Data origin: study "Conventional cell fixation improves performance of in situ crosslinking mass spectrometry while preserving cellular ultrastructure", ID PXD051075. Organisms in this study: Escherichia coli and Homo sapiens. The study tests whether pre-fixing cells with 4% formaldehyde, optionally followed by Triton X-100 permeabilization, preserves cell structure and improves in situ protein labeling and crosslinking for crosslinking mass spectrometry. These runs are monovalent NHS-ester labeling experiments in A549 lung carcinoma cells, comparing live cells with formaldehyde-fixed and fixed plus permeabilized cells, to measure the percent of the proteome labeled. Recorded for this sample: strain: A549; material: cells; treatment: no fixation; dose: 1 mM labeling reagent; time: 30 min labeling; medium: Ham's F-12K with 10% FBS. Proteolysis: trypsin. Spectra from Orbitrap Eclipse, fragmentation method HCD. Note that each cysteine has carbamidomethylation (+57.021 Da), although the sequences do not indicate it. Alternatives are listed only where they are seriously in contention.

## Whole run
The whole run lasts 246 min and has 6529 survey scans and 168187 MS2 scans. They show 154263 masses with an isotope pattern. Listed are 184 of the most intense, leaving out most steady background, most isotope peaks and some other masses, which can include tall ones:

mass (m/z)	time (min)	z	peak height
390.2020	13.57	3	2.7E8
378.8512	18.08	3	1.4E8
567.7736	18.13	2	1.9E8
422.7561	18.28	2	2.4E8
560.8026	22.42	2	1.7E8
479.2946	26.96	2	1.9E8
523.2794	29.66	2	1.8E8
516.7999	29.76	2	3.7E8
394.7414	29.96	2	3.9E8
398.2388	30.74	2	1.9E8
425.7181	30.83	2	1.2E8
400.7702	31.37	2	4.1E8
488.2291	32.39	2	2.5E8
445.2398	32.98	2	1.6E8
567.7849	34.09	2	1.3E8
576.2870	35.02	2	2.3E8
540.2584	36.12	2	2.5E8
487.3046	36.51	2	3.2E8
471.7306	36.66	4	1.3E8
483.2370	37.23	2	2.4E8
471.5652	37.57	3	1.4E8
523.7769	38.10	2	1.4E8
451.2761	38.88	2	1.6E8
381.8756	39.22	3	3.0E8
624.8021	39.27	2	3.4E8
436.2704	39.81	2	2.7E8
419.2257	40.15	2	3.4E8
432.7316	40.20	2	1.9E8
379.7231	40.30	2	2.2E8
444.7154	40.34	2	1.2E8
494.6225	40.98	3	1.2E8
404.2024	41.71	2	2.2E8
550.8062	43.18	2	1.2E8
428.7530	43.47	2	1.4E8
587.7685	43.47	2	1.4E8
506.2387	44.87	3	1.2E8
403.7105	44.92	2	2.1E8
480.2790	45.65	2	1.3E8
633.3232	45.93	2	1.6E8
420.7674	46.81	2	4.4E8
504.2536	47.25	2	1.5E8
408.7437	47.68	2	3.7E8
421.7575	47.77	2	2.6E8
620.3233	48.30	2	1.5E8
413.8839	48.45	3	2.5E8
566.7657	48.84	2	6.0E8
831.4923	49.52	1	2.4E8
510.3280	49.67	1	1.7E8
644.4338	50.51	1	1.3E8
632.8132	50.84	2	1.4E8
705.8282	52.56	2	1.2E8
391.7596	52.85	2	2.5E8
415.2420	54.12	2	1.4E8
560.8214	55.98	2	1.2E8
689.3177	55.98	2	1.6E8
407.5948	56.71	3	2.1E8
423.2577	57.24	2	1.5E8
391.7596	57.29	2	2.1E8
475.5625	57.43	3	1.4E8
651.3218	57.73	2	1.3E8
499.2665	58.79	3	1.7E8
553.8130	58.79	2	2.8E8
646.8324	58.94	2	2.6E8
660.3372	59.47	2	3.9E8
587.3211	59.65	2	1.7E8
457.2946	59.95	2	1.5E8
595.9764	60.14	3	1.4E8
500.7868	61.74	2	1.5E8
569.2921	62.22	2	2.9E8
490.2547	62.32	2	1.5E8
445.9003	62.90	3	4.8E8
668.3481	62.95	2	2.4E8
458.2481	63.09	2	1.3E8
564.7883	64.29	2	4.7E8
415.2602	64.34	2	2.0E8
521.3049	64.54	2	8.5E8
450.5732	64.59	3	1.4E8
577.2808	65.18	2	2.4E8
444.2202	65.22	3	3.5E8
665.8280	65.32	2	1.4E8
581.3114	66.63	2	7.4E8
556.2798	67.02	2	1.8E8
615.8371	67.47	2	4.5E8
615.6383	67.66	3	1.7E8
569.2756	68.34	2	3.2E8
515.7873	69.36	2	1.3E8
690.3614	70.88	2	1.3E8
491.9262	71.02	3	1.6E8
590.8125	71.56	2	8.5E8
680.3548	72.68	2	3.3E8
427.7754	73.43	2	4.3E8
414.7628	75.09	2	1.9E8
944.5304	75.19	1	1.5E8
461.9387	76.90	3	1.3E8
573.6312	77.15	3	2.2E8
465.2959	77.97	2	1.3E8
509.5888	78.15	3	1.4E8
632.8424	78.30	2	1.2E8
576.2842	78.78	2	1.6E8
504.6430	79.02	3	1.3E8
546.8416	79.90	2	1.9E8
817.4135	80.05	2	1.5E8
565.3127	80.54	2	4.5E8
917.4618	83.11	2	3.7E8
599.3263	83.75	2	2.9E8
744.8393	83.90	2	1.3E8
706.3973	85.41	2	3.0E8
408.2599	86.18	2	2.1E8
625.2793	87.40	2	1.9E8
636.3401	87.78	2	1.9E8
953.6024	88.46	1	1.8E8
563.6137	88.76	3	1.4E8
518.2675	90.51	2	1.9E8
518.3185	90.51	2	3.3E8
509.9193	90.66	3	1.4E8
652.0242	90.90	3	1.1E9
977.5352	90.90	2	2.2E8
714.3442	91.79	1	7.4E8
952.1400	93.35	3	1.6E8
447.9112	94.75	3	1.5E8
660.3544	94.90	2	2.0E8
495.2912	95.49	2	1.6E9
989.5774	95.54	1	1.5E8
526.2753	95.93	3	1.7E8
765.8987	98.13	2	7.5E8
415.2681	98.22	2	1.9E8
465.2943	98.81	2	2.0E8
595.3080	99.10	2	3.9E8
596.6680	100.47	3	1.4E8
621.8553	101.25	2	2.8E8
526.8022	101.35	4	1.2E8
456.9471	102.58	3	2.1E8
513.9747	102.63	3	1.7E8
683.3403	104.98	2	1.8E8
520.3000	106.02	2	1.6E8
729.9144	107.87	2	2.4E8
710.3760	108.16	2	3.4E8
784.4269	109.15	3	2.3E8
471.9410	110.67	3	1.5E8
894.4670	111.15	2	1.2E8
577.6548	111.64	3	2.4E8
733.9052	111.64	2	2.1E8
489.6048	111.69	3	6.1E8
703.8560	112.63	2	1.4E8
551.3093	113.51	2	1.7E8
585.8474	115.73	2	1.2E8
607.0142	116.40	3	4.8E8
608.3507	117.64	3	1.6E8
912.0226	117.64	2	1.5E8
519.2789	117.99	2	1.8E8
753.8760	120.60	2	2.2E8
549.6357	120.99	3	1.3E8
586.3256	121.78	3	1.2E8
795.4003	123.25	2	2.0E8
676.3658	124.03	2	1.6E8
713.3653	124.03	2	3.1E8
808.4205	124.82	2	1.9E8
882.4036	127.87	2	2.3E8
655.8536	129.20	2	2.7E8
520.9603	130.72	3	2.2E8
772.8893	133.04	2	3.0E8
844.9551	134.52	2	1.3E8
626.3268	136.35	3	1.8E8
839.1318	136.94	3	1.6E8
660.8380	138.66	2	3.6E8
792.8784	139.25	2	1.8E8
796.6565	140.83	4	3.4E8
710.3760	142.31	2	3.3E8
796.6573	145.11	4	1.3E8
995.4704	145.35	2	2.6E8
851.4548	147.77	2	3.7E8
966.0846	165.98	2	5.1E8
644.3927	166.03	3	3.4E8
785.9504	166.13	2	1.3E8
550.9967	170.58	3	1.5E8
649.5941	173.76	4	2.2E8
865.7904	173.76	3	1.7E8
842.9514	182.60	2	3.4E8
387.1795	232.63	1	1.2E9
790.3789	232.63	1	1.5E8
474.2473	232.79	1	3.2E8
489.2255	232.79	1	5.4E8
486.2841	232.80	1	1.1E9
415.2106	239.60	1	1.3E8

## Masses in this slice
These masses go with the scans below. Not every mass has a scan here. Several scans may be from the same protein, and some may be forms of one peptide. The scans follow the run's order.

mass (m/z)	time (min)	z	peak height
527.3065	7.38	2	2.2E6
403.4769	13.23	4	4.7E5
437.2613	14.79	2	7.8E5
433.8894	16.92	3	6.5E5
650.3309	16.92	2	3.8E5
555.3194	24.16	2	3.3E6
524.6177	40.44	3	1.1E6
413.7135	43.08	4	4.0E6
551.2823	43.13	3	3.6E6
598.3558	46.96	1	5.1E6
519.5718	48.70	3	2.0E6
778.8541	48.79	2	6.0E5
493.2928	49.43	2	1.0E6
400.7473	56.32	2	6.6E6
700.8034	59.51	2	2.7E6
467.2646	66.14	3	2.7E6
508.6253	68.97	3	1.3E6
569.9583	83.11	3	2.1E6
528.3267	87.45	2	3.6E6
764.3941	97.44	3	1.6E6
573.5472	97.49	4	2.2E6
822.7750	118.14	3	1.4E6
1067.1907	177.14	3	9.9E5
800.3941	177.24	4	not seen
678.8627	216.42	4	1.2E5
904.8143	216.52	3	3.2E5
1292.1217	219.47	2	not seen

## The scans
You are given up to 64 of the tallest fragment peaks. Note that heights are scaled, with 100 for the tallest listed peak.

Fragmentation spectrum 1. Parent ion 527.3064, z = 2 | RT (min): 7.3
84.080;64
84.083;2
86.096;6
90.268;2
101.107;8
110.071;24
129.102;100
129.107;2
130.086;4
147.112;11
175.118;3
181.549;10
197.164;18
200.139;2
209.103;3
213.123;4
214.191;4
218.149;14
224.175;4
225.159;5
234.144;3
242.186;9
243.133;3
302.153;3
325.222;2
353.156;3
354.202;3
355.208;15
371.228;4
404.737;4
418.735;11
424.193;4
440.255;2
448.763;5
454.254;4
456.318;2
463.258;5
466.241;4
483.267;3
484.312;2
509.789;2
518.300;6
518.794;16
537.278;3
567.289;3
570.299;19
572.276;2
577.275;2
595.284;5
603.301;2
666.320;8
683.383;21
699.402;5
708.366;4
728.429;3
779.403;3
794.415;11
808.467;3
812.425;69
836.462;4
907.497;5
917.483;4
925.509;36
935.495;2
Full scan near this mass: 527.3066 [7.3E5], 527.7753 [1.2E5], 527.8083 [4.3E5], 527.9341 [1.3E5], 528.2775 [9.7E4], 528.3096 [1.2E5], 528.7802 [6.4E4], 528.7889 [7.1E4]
Shortlist:
#1 KIEISQHAK	firm, 99%
Source protein: Large ribosomal subunit protein eL43 (RPL37A, P61513)
Fragment matches: 129.102 is y1-H2O, 812.425 is y7, 84.080 is K-NH3 immonium, 925.509 is y8, 110.071 is H immonium, 683.383 is y6, 570.299 is y5, 518.794 is prec-NH3++, 355.208 is y3, 218.149 is y2, 418.735 is b7++, 147.112 is y1, 794.415 is y7-H2O, 242.186 is b2, 101.107 is a1, 518.300 is prec-H2O++, 86.096 is L/I immonium, 699.402 is b6, 907.497 is b8, 463.258 is y8++, 225.159 is b2-NH3, 130.086 is y1-NH3, 836.462 is b7, 224.175 is b2-H2O, 454.254 is b8++, 466.241 is y4-NH3, 371.228 is b3, 424.193 is internal-SQHA, 214.191 is a2, 209.103 is internal-HA, 353.156 is internal-SQH, 243.133 is internal-IE, 483.267 is y4, 354.202 is b3-NH3, 234.144 is b4-NH3++, 808.467 is a7, 200.139 is y2-H2O, 456.318 is a4, 484.312 is b4

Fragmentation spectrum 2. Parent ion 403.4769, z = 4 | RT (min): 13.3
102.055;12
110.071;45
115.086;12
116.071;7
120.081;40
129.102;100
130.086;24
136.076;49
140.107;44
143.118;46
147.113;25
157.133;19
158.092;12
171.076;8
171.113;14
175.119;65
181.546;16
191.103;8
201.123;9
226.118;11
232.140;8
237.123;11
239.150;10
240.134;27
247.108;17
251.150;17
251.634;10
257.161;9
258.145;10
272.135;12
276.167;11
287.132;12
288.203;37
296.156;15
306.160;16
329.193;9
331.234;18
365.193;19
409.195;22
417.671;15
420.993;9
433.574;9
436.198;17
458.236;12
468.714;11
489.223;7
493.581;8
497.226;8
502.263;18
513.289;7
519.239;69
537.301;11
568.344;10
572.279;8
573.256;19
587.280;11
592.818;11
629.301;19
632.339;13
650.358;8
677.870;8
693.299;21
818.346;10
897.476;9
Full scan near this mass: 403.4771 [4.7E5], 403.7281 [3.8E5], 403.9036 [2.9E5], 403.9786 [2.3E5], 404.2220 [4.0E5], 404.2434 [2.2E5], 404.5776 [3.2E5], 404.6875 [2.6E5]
Shortlist:
#1 LGSIMAPLVQAAFHR	tentative, 60%
Source protein: A disintegrin and metalloproteinase with thrombospondin motifs 2 (ADAMTS2, O95450), if the peptide is right
Fragment matches: 175.119 is y1, 143.118 is a2, 110.071 is H immonium, 120.081 is F immonium, 240.134 is b3-H2O, 365.193 is y6++, 171.113 is b2, 158.092 is y1-NH3, 258.145 is b3

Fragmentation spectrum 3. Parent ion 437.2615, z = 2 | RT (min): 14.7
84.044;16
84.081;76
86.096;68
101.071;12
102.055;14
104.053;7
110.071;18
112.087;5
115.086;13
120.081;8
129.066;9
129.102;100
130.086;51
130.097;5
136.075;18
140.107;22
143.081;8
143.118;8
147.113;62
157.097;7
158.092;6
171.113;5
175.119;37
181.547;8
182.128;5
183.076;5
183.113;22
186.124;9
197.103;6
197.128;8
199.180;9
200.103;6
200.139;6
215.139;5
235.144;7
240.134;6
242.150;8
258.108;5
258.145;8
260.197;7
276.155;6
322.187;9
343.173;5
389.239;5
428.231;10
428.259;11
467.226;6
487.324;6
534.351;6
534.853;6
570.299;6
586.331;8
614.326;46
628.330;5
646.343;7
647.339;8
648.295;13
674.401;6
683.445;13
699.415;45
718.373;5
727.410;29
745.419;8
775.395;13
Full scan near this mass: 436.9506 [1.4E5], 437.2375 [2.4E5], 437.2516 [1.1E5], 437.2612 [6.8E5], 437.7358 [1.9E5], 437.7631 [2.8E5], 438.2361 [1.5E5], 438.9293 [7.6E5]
Shortlist:
#1 GRELTGLK	good, 90%
Source protein: Lamin-B1 (LMNB1, P20700)
Fragment matches: 129.102 is y1-H2O, 84.081 is K-NH3 immonium, 86.096 is L/I immonium, 147.113 is y1, 130.086 is y1-NH3, 614.326 is b6, 699.415 is a7, 727.410 is b7, 84.044 is E-H2O immonium, 102.055 is E immonium, 428.259 is prec-H2O++, 322.187 is y6-NH3++, 586.331 is a6, 260.197 is y2, 197.103 is b2-NH3, 112.087 is R-NH3 immonium, 343.173 is b3

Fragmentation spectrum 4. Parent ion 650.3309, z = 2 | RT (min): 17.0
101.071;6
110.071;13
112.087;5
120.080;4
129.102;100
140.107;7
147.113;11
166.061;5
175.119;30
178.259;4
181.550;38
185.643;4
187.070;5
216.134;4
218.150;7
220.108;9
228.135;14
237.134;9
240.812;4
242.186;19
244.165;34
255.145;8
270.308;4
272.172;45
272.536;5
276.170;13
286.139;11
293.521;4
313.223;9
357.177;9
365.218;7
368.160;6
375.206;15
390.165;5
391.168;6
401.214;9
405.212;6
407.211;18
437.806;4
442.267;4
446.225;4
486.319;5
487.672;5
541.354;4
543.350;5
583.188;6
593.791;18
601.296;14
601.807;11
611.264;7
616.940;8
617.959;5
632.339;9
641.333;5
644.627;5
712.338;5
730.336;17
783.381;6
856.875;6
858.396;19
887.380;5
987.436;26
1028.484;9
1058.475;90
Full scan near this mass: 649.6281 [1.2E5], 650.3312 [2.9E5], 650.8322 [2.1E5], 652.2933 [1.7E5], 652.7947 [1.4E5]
Shortlist:
#1 LKAEQEAEEPR	firm, 99%
Source protein: SH2 domain-containing protein 4A (SH2D4A, Q9H788)
Fragment matches: 1058.475 is y9, 272.172 is y2, 175.119 is y1, 987.436 is y8, 858.396 is y7, 242.186 is b2, 593.791 is y10++, 730.336 is y6, 601.296 is y5, 313.223 is b3, 401.214 is y3, 1028.484 is b9, 255.145 is y2-NH3, 101.071 is Q immonium, 112.087 is R-NH3 immonium, 442.267 is b4

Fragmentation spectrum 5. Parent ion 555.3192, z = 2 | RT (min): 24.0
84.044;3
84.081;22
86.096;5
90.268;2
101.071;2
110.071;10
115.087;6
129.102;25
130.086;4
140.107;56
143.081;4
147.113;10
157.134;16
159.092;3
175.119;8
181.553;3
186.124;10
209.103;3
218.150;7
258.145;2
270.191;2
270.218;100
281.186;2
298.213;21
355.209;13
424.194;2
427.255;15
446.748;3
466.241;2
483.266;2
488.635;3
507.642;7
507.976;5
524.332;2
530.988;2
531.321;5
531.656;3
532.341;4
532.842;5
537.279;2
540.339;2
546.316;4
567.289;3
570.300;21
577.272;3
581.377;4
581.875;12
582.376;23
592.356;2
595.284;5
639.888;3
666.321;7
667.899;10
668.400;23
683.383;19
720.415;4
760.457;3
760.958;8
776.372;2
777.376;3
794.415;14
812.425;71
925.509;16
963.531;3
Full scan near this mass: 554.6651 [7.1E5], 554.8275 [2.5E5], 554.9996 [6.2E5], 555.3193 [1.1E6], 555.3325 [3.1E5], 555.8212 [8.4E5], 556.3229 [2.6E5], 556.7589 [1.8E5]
Relative to scan 1, this peptide measures about 56.03 Da heavier. The peaks in common include that scan's y1, y2, y3, y4, y5, y6, y7 and y8. Shifted by that mass, divided by the ion's charge: scan 1's b2 to 298.213, b3 to 427.255, b4 to 540.339, b7++ to 446.748, b8 to 963.531.
Shortlist:
#1 K(prop)IEISQHAK	good, 90%
Source protein: Large ribosomal subunit protein eL43 (RPL37A, P61513)
Fragment matches: 270.218 is a2, 812.425 is y7, 129.102 is y1-H2O, 84.081 is K-NH3 immonium, 298.213 is b2, 570.300 is y5, 683.383 is y6, 157.134 is a1, 925.509 is y8, 427.255 is b3, 794.415 is y7-H2O, 355.209 is y3, 147.113 is y1, 110.071 is H immonium, 218.150 is y2, 86.096 is L/I immonium, 130.086 is y1-NH3, 546.316 is prec-H2O++, 209.103 is internal-HA, 84.044 is E-H2O immonium, 963.531 is b8, 446.748 is b7++, 281.186 is b2-NH3, 424.194 is internal-SQHA, 466.241 is y4-NH3, 101.071 is Q immonium, 483.266 is y4, 540.339 is b4

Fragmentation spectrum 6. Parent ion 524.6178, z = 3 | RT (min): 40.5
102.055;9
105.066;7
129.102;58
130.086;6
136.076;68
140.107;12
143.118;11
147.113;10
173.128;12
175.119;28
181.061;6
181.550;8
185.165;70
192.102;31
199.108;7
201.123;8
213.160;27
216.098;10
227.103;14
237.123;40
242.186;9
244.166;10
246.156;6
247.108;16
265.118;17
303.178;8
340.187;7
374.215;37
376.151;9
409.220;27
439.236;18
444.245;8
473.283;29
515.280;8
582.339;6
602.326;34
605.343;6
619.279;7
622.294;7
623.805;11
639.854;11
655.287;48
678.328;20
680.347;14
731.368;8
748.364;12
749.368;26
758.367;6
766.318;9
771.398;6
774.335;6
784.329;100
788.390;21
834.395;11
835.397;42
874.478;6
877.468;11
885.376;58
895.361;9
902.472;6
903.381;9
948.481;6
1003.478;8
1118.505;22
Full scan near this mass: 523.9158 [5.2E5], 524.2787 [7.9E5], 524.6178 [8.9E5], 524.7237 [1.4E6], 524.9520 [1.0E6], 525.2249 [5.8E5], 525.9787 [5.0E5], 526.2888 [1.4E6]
Shortlist:
#1 VILKN(deam)SQGEEVAQR	good, 95%
Source protein: Lamin-B1 (LMNB1, P20700)
Fragment matches: 185.165 is a2, 374.215 is y3, 602.326 is y5, 473.283 is y4, 175.119 is y1, 213.160 is b2, 1118.505 is y10, 788.390 is y7, 680.347 is y12++, 623.805 is y11++, 102.055 is E immonium, 303.178 is y2, 444.245 is internal-LKN(deam)S, 1003.478 is y9, 731.368 is y6

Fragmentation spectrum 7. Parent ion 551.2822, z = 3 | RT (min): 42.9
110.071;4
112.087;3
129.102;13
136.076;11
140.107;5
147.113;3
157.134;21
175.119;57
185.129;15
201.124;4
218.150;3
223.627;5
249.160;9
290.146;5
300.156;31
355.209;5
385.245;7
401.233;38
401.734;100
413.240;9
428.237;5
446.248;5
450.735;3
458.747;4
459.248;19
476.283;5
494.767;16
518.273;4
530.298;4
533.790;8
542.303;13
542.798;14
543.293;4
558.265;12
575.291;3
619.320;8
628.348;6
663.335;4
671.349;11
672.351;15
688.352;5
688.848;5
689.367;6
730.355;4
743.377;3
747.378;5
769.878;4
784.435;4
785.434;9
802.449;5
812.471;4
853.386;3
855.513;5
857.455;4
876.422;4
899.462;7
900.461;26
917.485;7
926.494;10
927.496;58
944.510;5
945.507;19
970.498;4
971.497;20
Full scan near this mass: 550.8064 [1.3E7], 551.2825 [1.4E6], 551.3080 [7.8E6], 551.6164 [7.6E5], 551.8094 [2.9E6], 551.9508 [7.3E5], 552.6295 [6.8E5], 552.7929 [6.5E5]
Shortlist:
#1 LYKEELEQTYHAK	good, 90%
Source protein: Lamin-B1 (LMNB1, P20700)
Fragment matches: 971.497 is y8-H2O, 129.102 is y1-H2O, 136.076 is Y immonium, 249.160 is a2, 619.320 is y5, 688.848 is y11++ M+1, 355.209 is y3, 688.352 is y11++, 747.378 is y6, 730.355 is y6-NH3, 769.878 is y12++, 518.273 is y4, 201.124 is y2-NH3, 876.422 is y7, 663.335 is b5, 110.071 is H immonium, 218.150 is y2, 147.113 is y1
Probable second peptide in the scan: LADLIERDR, 2+, precursor 550.81. Ions: 175.119 is y1, 185.129 is b2, 290.146 is y2, 300.156 is b3, 413.240 is b4, 446.248 is y3, 575.291 is y4, 926.494 is b8

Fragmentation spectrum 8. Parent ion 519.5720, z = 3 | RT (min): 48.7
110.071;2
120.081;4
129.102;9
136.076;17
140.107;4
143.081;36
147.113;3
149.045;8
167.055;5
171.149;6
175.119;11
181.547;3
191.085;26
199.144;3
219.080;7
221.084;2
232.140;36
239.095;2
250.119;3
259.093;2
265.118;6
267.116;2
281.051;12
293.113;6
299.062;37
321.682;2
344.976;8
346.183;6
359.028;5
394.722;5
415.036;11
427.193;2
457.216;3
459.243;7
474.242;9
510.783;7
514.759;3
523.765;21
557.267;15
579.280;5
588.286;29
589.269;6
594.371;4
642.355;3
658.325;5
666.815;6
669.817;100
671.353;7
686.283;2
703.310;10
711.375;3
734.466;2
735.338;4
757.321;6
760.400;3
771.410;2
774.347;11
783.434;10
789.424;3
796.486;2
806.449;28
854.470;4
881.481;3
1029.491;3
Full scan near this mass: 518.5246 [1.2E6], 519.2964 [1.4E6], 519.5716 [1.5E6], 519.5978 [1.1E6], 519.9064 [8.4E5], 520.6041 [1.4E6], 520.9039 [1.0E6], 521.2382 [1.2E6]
Shortlist:
#1 SMYEEEINETRR	firm, 99%
Source protein: Lamin-B1 (LMNB1, P20700)
Fragment matches: 669.817 is y10++, 588.286 is y9++, 191.085 is a2, 523.765 is y8++, 136.076 is Y immonium, 175.119 is y1, 219.080 is b2, 459.243 is y7++, 579.280 is y9-H2O++, 658.325 is y5-NH3, 394.722 is y6++, 735.338 is y11++, 1029.491 is y8-NH3, 514.759 is y8-H2O++, 771.410 is y6-NH3
Probable second peptide in the scan: RGIPGLPDGR, 2+, precursor 519.30. Ions: 232.140 is y2, 594.371 is b6, 711.375 is y7, 806.449 is b8, 881.481 is y9

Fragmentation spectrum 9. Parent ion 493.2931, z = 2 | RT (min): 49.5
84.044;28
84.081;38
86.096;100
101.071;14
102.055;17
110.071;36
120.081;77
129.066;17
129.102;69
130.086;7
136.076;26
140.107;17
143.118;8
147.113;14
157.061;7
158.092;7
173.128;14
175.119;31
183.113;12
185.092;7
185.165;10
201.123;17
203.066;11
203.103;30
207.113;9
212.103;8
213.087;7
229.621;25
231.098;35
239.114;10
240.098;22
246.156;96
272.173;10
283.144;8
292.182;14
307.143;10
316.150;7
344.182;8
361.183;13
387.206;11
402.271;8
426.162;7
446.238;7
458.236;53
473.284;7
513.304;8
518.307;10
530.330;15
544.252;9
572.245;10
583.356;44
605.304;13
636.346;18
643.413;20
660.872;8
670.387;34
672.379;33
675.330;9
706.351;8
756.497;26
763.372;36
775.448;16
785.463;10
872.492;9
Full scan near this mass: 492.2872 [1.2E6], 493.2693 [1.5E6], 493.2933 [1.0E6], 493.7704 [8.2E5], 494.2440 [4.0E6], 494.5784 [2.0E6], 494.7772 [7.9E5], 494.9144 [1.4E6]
Shortlist:
#1 LSLGAQK(prop)GR	tentative, 60%
#2 TVIKSGAPGR	speculative, 5%
Different peptides fit this precursor.
Source protein: SH2 domain-containing protein 4A (SH2D4A, Q9H788), if the peptide is right
Fragment matches for the first candidate: 86.096 is L/I immonium, 672.379 is y6, 175.119 is y1, 84.044 is Q-NH3 immonium, 201.123 is b2, 101.071 is Q immonium, 173.128 is a2, 183.113 is b2-H2O, 785.463 is y7, 872.492 is y8, 158.092 is y1-NH3

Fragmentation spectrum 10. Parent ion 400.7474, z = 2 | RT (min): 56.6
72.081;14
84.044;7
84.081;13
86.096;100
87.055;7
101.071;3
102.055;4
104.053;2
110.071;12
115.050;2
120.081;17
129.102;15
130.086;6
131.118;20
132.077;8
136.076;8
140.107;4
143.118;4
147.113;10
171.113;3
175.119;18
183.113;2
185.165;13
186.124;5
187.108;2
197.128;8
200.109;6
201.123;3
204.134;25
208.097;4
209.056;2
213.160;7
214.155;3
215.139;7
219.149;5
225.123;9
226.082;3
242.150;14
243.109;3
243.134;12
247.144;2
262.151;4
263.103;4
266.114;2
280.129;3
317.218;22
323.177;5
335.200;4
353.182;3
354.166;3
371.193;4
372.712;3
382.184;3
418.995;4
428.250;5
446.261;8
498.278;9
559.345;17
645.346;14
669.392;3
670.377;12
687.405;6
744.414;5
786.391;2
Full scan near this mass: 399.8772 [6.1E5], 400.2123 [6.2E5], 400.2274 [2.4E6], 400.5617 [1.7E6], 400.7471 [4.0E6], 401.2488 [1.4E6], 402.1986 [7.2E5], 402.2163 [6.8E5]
Shortlist:
#1 LQIELGK	tentative, 50%
#2 LQIEIGK	tentative, 50%
The sequence fits with Ile and with Leu.
Source protein: Lamin-B1 (LMNB1, P20700) (or a close relative)
Fragment matches for the first candidate: 86.096 is L/I immonium, 204.134 is y2, 317.218 is y3, 559.345 is y5, 129.102 is y1-H2O, 242.150 is b2, 84.081 is K-NH3 immonium, 243.134 is internal-IE, 670.377 is y6-NH3, 147.113 is y1, 225.123 is b2-NH3, 446.261 is y4, 215.139 is internal-IE-CO, 84.044 is E-H2O immonium, 687.405 is y6, 130.086 is y1-NH3, 186.124 is y2-H2O, 428.250 is y4-H2O, 371.193 is internal-QIE, 102.055 is E immonium, 143.118 is internal-LG-CO, 335.200 is y6-H2O++, 214.155 is a2, 353.182 is internal-QIE-H2O, 669.392 is y6-H2O, 171.113 is internal-LG, 101.071 is Q immonium, 187.108 is y2-NH3

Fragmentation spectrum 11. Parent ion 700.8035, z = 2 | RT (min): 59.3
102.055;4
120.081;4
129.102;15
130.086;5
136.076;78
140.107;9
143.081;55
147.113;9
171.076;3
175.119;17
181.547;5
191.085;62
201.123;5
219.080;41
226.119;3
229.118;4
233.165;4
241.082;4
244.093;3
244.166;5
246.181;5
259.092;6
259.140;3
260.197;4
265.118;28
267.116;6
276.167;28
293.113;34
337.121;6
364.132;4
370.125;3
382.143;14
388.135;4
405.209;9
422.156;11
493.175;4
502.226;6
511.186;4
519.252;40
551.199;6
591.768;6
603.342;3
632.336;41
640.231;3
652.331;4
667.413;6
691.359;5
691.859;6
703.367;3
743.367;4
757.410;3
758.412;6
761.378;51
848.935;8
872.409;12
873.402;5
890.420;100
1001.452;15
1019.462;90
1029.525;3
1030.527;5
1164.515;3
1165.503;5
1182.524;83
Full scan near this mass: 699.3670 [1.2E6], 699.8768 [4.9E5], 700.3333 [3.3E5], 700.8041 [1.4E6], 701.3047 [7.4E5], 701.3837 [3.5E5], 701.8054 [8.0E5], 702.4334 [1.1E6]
Compared with scan 8, this peptide measures about 156.10 Da lighter. The peaks in common include that scan's b2 and y1. Moved by the same mass, divided by the ion's charge: scan 8's y10++ to 591.768 (y9++ here).
Shortlist:
#1 SMYEEEINETR	firm, 99%
Source protein: Lamin-B1 (LMNB1, P20700)
Fragment matches: 890.420 is y7, 1019.462 is y8, 1182.524 is y9, 136.076 is Y immonium, 191.085 is a2, 761.378 is y6, 219.080 is b2, 632.336 is y5, 519.252 is y4, 293.113 is internal-YE, 276.167 is y2, 265.118 is internal-YE-CO, 175.119 is y1, 1001.452 is y8-H2O, 382.143 is b3, 872.409 is y7-H2O, 422.156 is internal-YEE, 405.209 is y3, 502.226 is y4-NH3, 259.092 is internal-EE, 591.768 is y9++, 551.199 is internal-YEEE, 873.402 is y7-NH3, 1165.503 is y9-NH3, 241.082 is internal-EE-H2O, 743.367 is y6-H2O, 511.186 is b4, 493.175 is b4-H2O, 388.135 is internal-EEE, 102.055 is E immonium, 364.132 is b3-H2O, 244.093 is internal-NE, 259.140 is y2-NH3, 370.125 is internal-EEE-H2O, 1164.515 is y9-H2O, 640.231 is b5

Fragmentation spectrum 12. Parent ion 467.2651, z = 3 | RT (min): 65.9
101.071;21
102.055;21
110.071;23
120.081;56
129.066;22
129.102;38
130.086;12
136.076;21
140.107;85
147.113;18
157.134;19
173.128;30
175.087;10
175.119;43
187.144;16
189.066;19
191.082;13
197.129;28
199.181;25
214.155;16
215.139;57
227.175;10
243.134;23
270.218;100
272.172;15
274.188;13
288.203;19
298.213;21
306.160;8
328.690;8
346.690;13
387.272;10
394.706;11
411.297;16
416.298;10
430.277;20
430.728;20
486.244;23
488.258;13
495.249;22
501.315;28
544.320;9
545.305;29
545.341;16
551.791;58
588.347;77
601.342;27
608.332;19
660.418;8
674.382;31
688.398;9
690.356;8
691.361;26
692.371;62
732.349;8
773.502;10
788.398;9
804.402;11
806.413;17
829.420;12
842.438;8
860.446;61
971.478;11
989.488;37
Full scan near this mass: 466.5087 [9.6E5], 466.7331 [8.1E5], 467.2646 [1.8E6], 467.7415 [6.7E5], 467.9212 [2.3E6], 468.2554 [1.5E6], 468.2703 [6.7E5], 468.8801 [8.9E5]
Shortlist:
#1 K(prop)LLEGEEERLK	good, 90%
Source protein: Lamin-B1 (LMNB1, P20700) (or a close relative)
Fragment matches: 270.218 is a2, 860.446 is y7, 551.791 is y9++, 129.102 is y1-H2O, 989.488 is y8, 674.382 is y5, 486.244 is y8-H2O++, 495.249 is y8++, 102.055 is E immonium, 298.213 is b2, 430.728 is y7++, 157.134 is a1, 608.332 is y10++, 147.113 is y1, 411.297 is b3, 545.341 is y4, 130.086 is y1-NH3, 971.478 is y8-H2O, 416.298 is y3, 328.690 is y5-H2O++, 842.438 is y7-H2O

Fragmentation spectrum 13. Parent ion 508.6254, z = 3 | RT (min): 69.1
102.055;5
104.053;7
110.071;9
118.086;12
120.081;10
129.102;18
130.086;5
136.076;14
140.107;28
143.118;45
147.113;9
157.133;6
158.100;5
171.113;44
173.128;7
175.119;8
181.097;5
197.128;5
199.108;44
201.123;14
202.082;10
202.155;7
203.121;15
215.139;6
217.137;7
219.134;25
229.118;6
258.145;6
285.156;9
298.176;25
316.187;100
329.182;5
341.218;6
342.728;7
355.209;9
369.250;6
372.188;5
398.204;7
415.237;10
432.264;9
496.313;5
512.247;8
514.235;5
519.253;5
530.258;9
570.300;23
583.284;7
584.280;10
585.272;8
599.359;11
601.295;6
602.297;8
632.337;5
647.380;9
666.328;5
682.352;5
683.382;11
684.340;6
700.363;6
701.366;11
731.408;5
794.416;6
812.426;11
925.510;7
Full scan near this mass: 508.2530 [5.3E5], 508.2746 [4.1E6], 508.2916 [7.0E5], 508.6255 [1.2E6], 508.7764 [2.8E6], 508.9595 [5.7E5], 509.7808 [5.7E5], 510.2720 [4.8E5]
Relative to scan 5, this peptide measures about 414.23 Da heavier. Recurring here: that scan's y1, y3, y5, y6, y7 and y8.
Shortlist:
#1 MVK(prop)K(prop)IEISQHAK	good, 90%
Source protein: Large ribosomal subunit protein eL43 (RPL37A, P61513)
Fragment matches: 570.300 is y5, 129.102 is y1-H2O, 203.121 is a2, 201.123 is y2-NH3, 599.359 is b4, 812.426 is y7, 683.382 is y6, 415.237 is b3, 147.113 is y1, 647.380 is y10++, 355.209 is y3, 110.071 is H immonium, 104.053 is M immonium, 925.510 is y8, 794.416 is y7-H2O, 130.086 is y1-NH3, 329.182 is internal-ISQ, 102.055 is E immonium

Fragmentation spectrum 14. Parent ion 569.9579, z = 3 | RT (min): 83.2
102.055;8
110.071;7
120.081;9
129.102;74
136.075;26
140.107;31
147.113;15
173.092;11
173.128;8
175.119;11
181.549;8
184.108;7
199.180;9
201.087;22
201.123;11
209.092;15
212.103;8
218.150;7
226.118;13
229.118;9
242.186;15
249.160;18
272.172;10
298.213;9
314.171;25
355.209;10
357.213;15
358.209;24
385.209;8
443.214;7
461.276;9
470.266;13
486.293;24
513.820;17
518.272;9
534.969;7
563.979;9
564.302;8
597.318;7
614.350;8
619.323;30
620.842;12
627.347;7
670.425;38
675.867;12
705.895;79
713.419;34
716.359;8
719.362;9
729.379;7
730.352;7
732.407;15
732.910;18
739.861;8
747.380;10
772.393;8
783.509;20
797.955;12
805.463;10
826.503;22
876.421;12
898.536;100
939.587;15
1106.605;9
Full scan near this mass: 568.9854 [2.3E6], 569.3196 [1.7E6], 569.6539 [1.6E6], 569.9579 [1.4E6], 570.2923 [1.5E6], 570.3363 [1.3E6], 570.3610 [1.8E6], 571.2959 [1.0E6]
Compared with scan 7, the neutral mass is about 56.03 Da heavier. The peaks in common include that scan's y1, y2, y3, y4, y5, y6 and y7. Moved by the same mass, divided by the ion's charge: scan 7's b5 to 719.362, y11++ to 716.359.
Shortlist:
#1 LYK(prop)EELEQTYHAK	good, 90%
Source protein: Lamin-B1 (LMNB1, P20700)
Fragment matches: 129.102 is y1-H2O, 619.323 is y5, 136.075 is Y immonium, 249.160 is a2, 147.113 is y1, 876.421 is y7, 201.123 is y2-NH3, 747.380 is y6, 355.209 is y3, 719.362 is b5, 518.272 is y4, 461.276 is b3, 102.055 is E immonium, 716.359 is y11++, 730.352 is y6-NH3, 218.150 is y2, 110.071 is H immonium

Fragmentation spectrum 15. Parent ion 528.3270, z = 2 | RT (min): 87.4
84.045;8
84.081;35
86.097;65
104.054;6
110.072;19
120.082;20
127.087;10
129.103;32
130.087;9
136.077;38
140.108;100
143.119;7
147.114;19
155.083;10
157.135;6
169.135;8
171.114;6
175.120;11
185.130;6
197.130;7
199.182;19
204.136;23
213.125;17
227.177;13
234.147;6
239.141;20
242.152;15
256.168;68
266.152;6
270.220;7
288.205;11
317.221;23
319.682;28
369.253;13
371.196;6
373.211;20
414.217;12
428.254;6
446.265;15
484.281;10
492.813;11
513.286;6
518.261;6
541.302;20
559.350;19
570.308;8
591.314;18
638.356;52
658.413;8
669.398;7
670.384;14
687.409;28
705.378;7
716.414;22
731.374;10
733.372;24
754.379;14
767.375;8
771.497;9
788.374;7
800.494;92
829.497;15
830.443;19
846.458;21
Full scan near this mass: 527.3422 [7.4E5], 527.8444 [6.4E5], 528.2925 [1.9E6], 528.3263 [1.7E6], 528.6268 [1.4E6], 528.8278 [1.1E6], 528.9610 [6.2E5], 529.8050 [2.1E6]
Shortlist:
#1 AK(prop)LQIELGK	good, 90%
Source protein: Lamin-B1 (LMNB1, P20700)
Fragment matches: 800.494 is y7, 256.168 is b2, 86.097 is L/I immonium, 84.081 is K-NH3 immonium, 129.103 is y1-H2O, 687.409 is y6, 204.136 is y2, 317.221 is y3, 239.141 is b2-NH3, 147.114 is y1, 559.350 is y5, 446.265 is y4, 670.384 is y6-NH3, 369.253 is b3, 492.813 is y8++, 484.281 is internal-LQIE, 130.087 is y1-NH3, 84.045 is E-H2O immonium, 669.398 is y6-H2O, 371.196 is internal-QIE, 428.254 is y4-H2O

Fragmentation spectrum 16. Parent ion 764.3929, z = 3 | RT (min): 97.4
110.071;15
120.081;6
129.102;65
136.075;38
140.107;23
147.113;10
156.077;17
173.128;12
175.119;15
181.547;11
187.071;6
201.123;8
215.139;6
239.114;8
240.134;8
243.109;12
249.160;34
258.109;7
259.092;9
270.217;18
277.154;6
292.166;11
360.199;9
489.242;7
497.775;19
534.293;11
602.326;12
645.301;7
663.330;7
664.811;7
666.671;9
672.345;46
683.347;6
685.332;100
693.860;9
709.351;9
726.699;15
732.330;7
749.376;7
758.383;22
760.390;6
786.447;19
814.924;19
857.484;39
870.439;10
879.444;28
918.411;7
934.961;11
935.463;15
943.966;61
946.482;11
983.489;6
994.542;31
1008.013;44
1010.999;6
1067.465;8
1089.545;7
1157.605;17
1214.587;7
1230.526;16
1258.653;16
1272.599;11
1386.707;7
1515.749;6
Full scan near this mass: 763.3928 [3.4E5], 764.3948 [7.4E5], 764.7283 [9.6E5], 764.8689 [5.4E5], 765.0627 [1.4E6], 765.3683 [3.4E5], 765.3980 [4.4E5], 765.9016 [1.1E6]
Against scan 7, this peptide measures about 639.33 Da heavier. The peaks in common include that scan's b5. Moved by the same mass: scan 7's y1 to 786.447 (y6 here), y2 to 857.484 (y7 here), y3 to 994.542 (y8 here), y4 to 1157.605 (y9 here), y5 to 1258.653 (y10 here).
Shortlist:
#1 LYKEELEQTYHAK(prop)LENAR	good, 90%
Source protein: Lamin-B1 (LMNB1, P20700)
Fragment matches: 943.966 is y15++, 672.345 is y16+++, 1008.013 is y16++, 857.484 is y7, 136.075 is Y immonium, 249.160 is a2, 994.542 is y8, 879.444 is y14++, 758.383 is y12++, 497.775 is y8++, 814.924 is y13++, 786.447 is y6, 1157.605 is y9, 1258.653 is y10, 175.119 is y1, 726.699 is y17+++, 935.463 is y15-H2O++ M+1, 110.071 is H immonium, 602.326 is y5, 292.166 is internal-YK, 934.961 is y15-H2O++, 534.293 is b4, 870.439 is y14-H2O++, 693.860 is y11++, 360.199 is y3, 259.092 is internal-EE, 1089.545 is y17++, 489.242 is y4, 749.376 is y12-H2O++, 258.109 is internal-EQ, 1386.707 is y11, 663.330 is b5, 277.154 is b2, 1515.749 is y12

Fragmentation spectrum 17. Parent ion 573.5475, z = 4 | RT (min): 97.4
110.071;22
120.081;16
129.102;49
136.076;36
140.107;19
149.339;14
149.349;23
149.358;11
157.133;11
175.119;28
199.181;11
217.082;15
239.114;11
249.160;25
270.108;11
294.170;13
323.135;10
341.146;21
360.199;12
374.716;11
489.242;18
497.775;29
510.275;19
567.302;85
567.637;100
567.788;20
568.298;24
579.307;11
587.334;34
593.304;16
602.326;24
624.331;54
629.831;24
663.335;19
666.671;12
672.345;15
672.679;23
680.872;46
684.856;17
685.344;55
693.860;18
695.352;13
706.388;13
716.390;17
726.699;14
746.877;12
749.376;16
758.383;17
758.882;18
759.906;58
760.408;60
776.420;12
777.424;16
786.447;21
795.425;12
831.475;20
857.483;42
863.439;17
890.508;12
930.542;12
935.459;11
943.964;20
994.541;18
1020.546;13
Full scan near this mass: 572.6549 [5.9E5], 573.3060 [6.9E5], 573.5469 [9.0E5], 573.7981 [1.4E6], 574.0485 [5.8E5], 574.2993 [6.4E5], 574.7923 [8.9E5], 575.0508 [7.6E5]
Same neutral mass as scan 16, at another charge and at about the same time. Recurring here: that scan's y7, y8, y8++, y11++, y12++, y15++, y16+++ and y17+++.
Shortlist:
#1 LYKEELEQTYHAK(prop)LENAR	good, 90%
Source protein: Lamin-B1 (LMNB1, P20700)
Fragment matches: 685.344 is y11-NH3++, 857.483 is y7, 136.076 is Y immonium, 497.775 is y8++, 175.119 is y1, 249.160 is a2, 629.831 is y10++, 602.326 is y5, 672.679 is y16+++ M+1, 110.071 is H immonium, 786.447 is y6, 567.788 is b9++, 943.964 is y15++, 663.335 is b5, 758.882 is y12++ M+1, 693.860 is y11++, 489.242 is y4, 994.541 is y8, 758.383 is y12++, 684.856 is y11-H2O++, 749.376 is y12-H2O++, 672.345 is y16+++, 726.699 is y17+++, 776.420 is b6, 360.199 is y3, 935.459 is y15-NH3++, 579.307 is y9++

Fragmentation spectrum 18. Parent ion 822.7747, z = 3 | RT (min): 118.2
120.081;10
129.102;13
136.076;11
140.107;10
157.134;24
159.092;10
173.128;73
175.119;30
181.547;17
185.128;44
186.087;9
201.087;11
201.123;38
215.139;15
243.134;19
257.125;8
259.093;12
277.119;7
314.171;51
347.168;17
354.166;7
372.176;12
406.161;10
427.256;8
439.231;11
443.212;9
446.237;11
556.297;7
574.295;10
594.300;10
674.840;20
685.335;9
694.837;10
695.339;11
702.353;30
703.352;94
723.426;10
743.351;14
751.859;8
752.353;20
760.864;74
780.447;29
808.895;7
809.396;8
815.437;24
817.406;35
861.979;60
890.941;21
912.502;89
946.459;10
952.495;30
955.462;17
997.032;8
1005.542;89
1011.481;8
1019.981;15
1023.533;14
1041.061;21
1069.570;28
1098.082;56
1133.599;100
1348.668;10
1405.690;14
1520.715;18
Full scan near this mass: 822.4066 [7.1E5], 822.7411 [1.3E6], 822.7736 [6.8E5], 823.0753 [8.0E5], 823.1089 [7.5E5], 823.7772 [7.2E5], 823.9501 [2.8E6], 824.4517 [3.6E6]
Shortlist:
#1 TVAGGAWTYNTTSAVTVK(prop)SAIRR	speculative, 30%
Source protein: Large ribosomal subunit protein eL43 (RPL37A, P61513), if the peptide is right
Fragment matches: 1133.599 is y21++, 1005.542 is y17++, 912.502 is y16++, 173.128 is a2, 861.979 is y15++, 1098.082 is y20++, 185.128 is internal-AI, 201.123 is b2, 175.119 is y1, 780.447 is y14++, 1069.570 is y19++, 157.134 is internal-AI-CO, 1041.061 is y18++, 439.231 is b6-H2O, 136.076 is Y immonium, 723.426 is y13++, 159.092 is W immonium, 186.087 is internal-AGG, 997.032 is y17-NH3++, 257.125 is internal-AGGA

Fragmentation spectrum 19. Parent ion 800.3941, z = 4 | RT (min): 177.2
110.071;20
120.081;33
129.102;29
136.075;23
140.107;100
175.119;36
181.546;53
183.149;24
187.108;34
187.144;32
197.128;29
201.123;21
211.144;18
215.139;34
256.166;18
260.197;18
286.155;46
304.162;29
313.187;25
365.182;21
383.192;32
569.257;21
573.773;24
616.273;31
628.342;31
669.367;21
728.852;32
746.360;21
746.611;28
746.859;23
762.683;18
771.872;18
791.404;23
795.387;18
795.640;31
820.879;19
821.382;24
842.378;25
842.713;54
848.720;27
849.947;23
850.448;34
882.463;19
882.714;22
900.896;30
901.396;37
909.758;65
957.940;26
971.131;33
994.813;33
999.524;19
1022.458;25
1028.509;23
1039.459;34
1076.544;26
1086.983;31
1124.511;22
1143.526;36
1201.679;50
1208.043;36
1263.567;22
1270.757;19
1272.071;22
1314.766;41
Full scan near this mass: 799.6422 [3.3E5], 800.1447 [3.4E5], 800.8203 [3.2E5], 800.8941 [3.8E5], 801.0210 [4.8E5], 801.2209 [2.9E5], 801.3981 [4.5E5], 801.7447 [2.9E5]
Shortlist: not identified

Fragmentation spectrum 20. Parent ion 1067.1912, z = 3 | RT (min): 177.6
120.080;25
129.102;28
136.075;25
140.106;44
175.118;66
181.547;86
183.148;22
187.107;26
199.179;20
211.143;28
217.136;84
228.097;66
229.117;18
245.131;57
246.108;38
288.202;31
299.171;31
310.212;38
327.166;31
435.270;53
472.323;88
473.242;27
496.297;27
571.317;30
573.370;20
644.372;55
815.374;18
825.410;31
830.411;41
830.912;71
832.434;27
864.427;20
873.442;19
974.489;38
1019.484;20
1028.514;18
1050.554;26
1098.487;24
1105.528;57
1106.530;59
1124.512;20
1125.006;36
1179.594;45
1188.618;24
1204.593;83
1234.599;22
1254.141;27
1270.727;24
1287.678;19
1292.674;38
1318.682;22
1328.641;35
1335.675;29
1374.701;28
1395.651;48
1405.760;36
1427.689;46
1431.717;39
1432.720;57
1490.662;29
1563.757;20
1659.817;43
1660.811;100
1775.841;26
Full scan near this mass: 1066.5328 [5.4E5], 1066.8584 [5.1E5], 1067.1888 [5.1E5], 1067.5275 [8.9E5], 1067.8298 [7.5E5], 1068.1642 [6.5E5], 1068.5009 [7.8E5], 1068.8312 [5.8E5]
Shortlist:
#1 SGTVPTPLVVGLGAACEVAQQEMEYDHK(prop)R with an M+1 precursor	tentative, 40%
Source protein: Cysteine desulfurase (NFS1, Q9Y697), if the peptide is right
Fragment matches: 175.118 is y1, 228.097 is b3-H2O, 1427.689 is y25++, 246.108 is b3, 1125.006 is y19++ M+1, 1328.641 is y23++, 327.166 is b4-H2O, 1490.662 is y11, 496.297 is y3, 136.075 is Y immonium, 1124.512 is y19++

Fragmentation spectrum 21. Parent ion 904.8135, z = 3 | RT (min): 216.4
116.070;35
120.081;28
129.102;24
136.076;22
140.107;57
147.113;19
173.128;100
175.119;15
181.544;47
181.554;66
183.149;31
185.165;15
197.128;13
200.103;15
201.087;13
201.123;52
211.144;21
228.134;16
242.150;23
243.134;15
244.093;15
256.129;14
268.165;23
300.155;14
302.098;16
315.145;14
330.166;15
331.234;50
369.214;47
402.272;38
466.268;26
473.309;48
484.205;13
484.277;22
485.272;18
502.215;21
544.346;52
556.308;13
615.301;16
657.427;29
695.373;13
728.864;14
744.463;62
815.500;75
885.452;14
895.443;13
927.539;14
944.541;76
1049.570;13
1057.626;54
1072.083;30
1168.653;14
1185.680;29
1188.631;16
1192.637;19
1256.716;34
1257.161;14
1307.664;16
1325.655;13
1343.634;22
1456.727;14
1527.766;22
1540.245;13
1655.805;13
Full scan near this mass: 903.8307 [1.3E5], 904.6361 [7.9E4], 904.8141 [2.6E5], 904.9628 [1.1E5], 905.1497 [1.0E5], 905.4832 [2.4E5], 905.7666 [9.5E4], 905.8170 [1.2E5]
Shortlist:
#1 SLEGDLEDLKDQIAQLEASLAAAK(prop)K	good, 90%
Source protein: Lamin-B1 (LMNB1, P20700)
Fragment matches: 173.128 is a2, 944.541 is y9, 815.500 is y8, 744.463 is y7, 1057.626 is y10, 201.123 is b2, 544.346 is y5, 331.234 is y2, 473.309 is y4, 402.272 is y3, 1256.716 is y12, 1185.680 is y11, 657.427 is y6, 129.102 is y1-H2O, 242.150 is internal-QI, 1343.634 is b12, 1527.766 is b14, 502.215 is b5, 147.113 is y1, 485.272 is internal-LKDQ, 302.098 is internal-EGD, 615.301 is b6, 330.166 is b3, 200.103 is internal-AQ, 243.134 is internal-LE, 244.093 is internal-DQ, 300.155 is internal-LEG, 1456.727 is b13, 728.864 is b13++, 927.539 is y17++, 1168.653 is y11-NH3, 1049.570 is y19++, 484.205 is b5-H2O, 201.087 is internal-EA, 1655.805 is b15

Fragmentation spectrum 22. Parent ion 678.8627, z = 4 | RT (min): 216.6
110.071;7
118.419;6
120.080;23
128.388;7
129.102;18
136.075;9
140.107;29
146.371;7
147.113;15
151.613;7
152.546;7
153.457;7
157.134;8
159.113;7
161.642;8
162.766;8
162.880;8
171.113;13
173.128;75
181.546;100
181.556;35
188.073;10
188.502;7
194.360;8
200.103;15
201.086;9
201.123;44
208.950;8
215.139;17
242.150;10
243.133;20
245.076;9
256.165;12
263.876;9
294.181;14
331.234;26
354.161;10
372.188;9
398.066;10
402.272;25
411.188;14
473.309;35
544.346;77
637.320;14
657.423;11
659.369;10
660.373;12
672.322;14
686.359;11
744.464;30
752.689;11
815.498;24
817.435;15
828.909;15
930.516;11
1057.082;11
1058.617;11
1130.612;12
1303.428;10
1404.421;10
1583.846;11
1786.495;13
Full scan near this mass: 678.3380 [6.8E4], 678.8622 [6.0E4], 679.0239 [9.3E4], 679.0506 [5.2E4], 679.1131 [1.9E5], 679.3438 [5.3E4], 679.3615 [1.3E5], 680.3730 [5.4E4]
Shortlist:
#1 SLEGDLEDLKDQIAQLEASLAAAK(prop)K	tentative, 40%
Source protein: Lamin-B1 (LMNB1, P20700), if the peptide is right
Fragment matches: 544.346 is y5, 173.128 is a2, 201.123 is b2, 473.309 is y4, 744.464 is y7, 331.234 is y2, 402.272 is y3, 815.498 is y8, 129.102 is y1-H2O, 147.113 is y1, 672.322 is b12++, 256.165 is internal-LAA, 657.423 is y6, 372.188 is internal-KDQ

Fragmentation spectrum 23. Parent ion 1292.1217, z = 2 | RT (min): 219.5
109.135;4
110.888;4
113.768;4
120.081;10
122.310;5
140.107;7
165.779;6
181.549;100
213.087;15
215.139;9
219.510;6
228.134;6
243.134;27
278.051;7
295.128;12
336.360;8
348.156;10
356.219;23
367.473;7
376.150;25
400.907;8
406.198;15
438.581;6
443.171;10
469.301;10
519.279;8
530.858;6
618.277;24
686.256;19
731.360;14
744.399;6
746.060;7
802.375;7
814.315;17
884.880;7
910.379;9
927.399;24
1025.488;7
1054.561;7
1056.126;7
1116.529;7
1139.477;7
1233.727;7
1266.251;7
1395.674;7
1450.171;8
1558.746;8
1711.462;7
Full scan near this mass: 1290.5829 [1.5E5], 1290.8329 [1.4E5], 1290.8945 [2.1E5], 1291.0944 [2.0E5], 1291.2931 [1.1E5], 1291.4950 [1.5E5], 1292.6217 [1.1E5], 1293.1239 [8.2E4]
Shortlist:
#1 ELLLYPCGQQDQLPDYLELFE	good, 90%
Source protein: SH2 domain-containing protein 4A (SH2D4A, Q9H788)
Fragment matches: 243.134 is b2, 356.219 is b3, 295.128 is y2, 469.301 is b4, 120.081 is F immonium, 215.139 is a2, 1558.746 is b13, 1025.488 is y8

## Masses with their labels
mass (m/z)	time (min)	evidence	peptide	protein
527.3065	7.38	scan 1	KIEISQHAK	RPL37A
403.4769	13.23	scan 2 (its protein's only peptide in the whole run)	LGSIMAPLVQAAFHR (uncertain)	ADAMTS2, if the peptide is right (rests on one peptide)
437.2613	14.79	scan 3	GRELTGLK	LMNB1
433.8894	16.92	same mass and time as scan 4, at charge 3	LKAEQEAEEPR	SH2D4A
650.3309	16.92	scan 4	LKAEQEAEEPR	SH2D4A
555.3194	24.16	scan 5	K(prop)IEISQHAK	RPL37A
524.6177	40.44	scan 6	VILKN(deam)SQGEEVAQR	LMNB1
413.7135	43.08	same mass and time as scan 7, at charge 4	LYKEELEQTYHAK	LMNB1
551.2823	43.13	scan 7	LYKEELEQTYHAK	LMNB1
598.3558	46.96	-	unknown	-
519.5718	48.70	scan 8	SMYEEEINETRR	LMNB1
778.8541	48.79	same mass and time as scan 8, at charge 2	SMYEEEINETRR	LMNB1
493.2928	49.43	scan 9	LSLGAQK(prop)GR (uncertain)	SH2D4A, if the peptide is right
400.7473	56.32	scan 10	LQIELGK (I or L uncertain)	LMNB1 (or a close relative)
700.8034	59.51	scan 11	SMYEEEINETR	LMNB1
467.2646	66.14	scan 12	K(prop)LLEGEEERLK	LMNB1 (or a close relative)
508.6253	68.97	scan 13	MVK(prop)K(prop)IEISQHAK	RPL37A
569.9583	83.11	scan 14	LYK(prop)EELEQTYHAK	LMNB1
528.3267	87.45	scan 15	AK(prop)LQIELGK	LMNB1
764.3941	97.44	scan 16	LYKEELEQTYHAK(prop)LENAR	LMNB1
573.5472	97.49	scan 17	LYKEELEQTYHAK(prop)LENAR	LMNB1
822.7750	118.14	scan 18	TVAGGAWTYNTTSAVTVK(prop)SAIRR (only a guess)	RPL37A, if the peptide is right
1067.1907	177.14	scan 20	SGTVPTPLVVGLGAACEVAQQEMEYDHK(prop)R with an M+1 precursor (only a guess)	NFS1, if the peptide is right
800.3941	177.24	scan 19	unknown	-
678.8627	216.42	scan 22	SLEGDLEDLKDQIAQLEASLAAAK(prop)K (only a guess)	LMNB1, if the peptide is right
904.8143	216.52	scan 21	SLEGDLEDLKDQIAQLEASLAAAK(prop)K	LMNB1
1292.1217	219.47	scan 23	ELLLYPCGQQDQLPDYLELFE	SH2D4A

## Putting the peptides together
- Scans 1, 5 and 13: 2 peptides of Large ribosomal subunit protein eL43 (RPL37A, P61513). These scans cover residues 25-36 of its 92 residues. Scan 18 may belong here too.
- Scans 3, 6, 7, 8, 10, 11, 12, 14, 15, 16, 17 and 21: 10 peptides of Lamin-B1 (LMNB1, P20700). These scans cover residues 72-79, 101-109, 158-182, 210-221, 259-276, 379-389 and 529-542 of its 586 residues. 2 of the peptides could also come from a close relative. Scan 22 may belong here too.
- Scans 4 and 23: 2 peptides of SH2 domain-containing protein 4A (SH2D4A, Q9H788). These scans cover residues 104-114 and 434-454 of its 454 residues. Scan 9 may belong here too.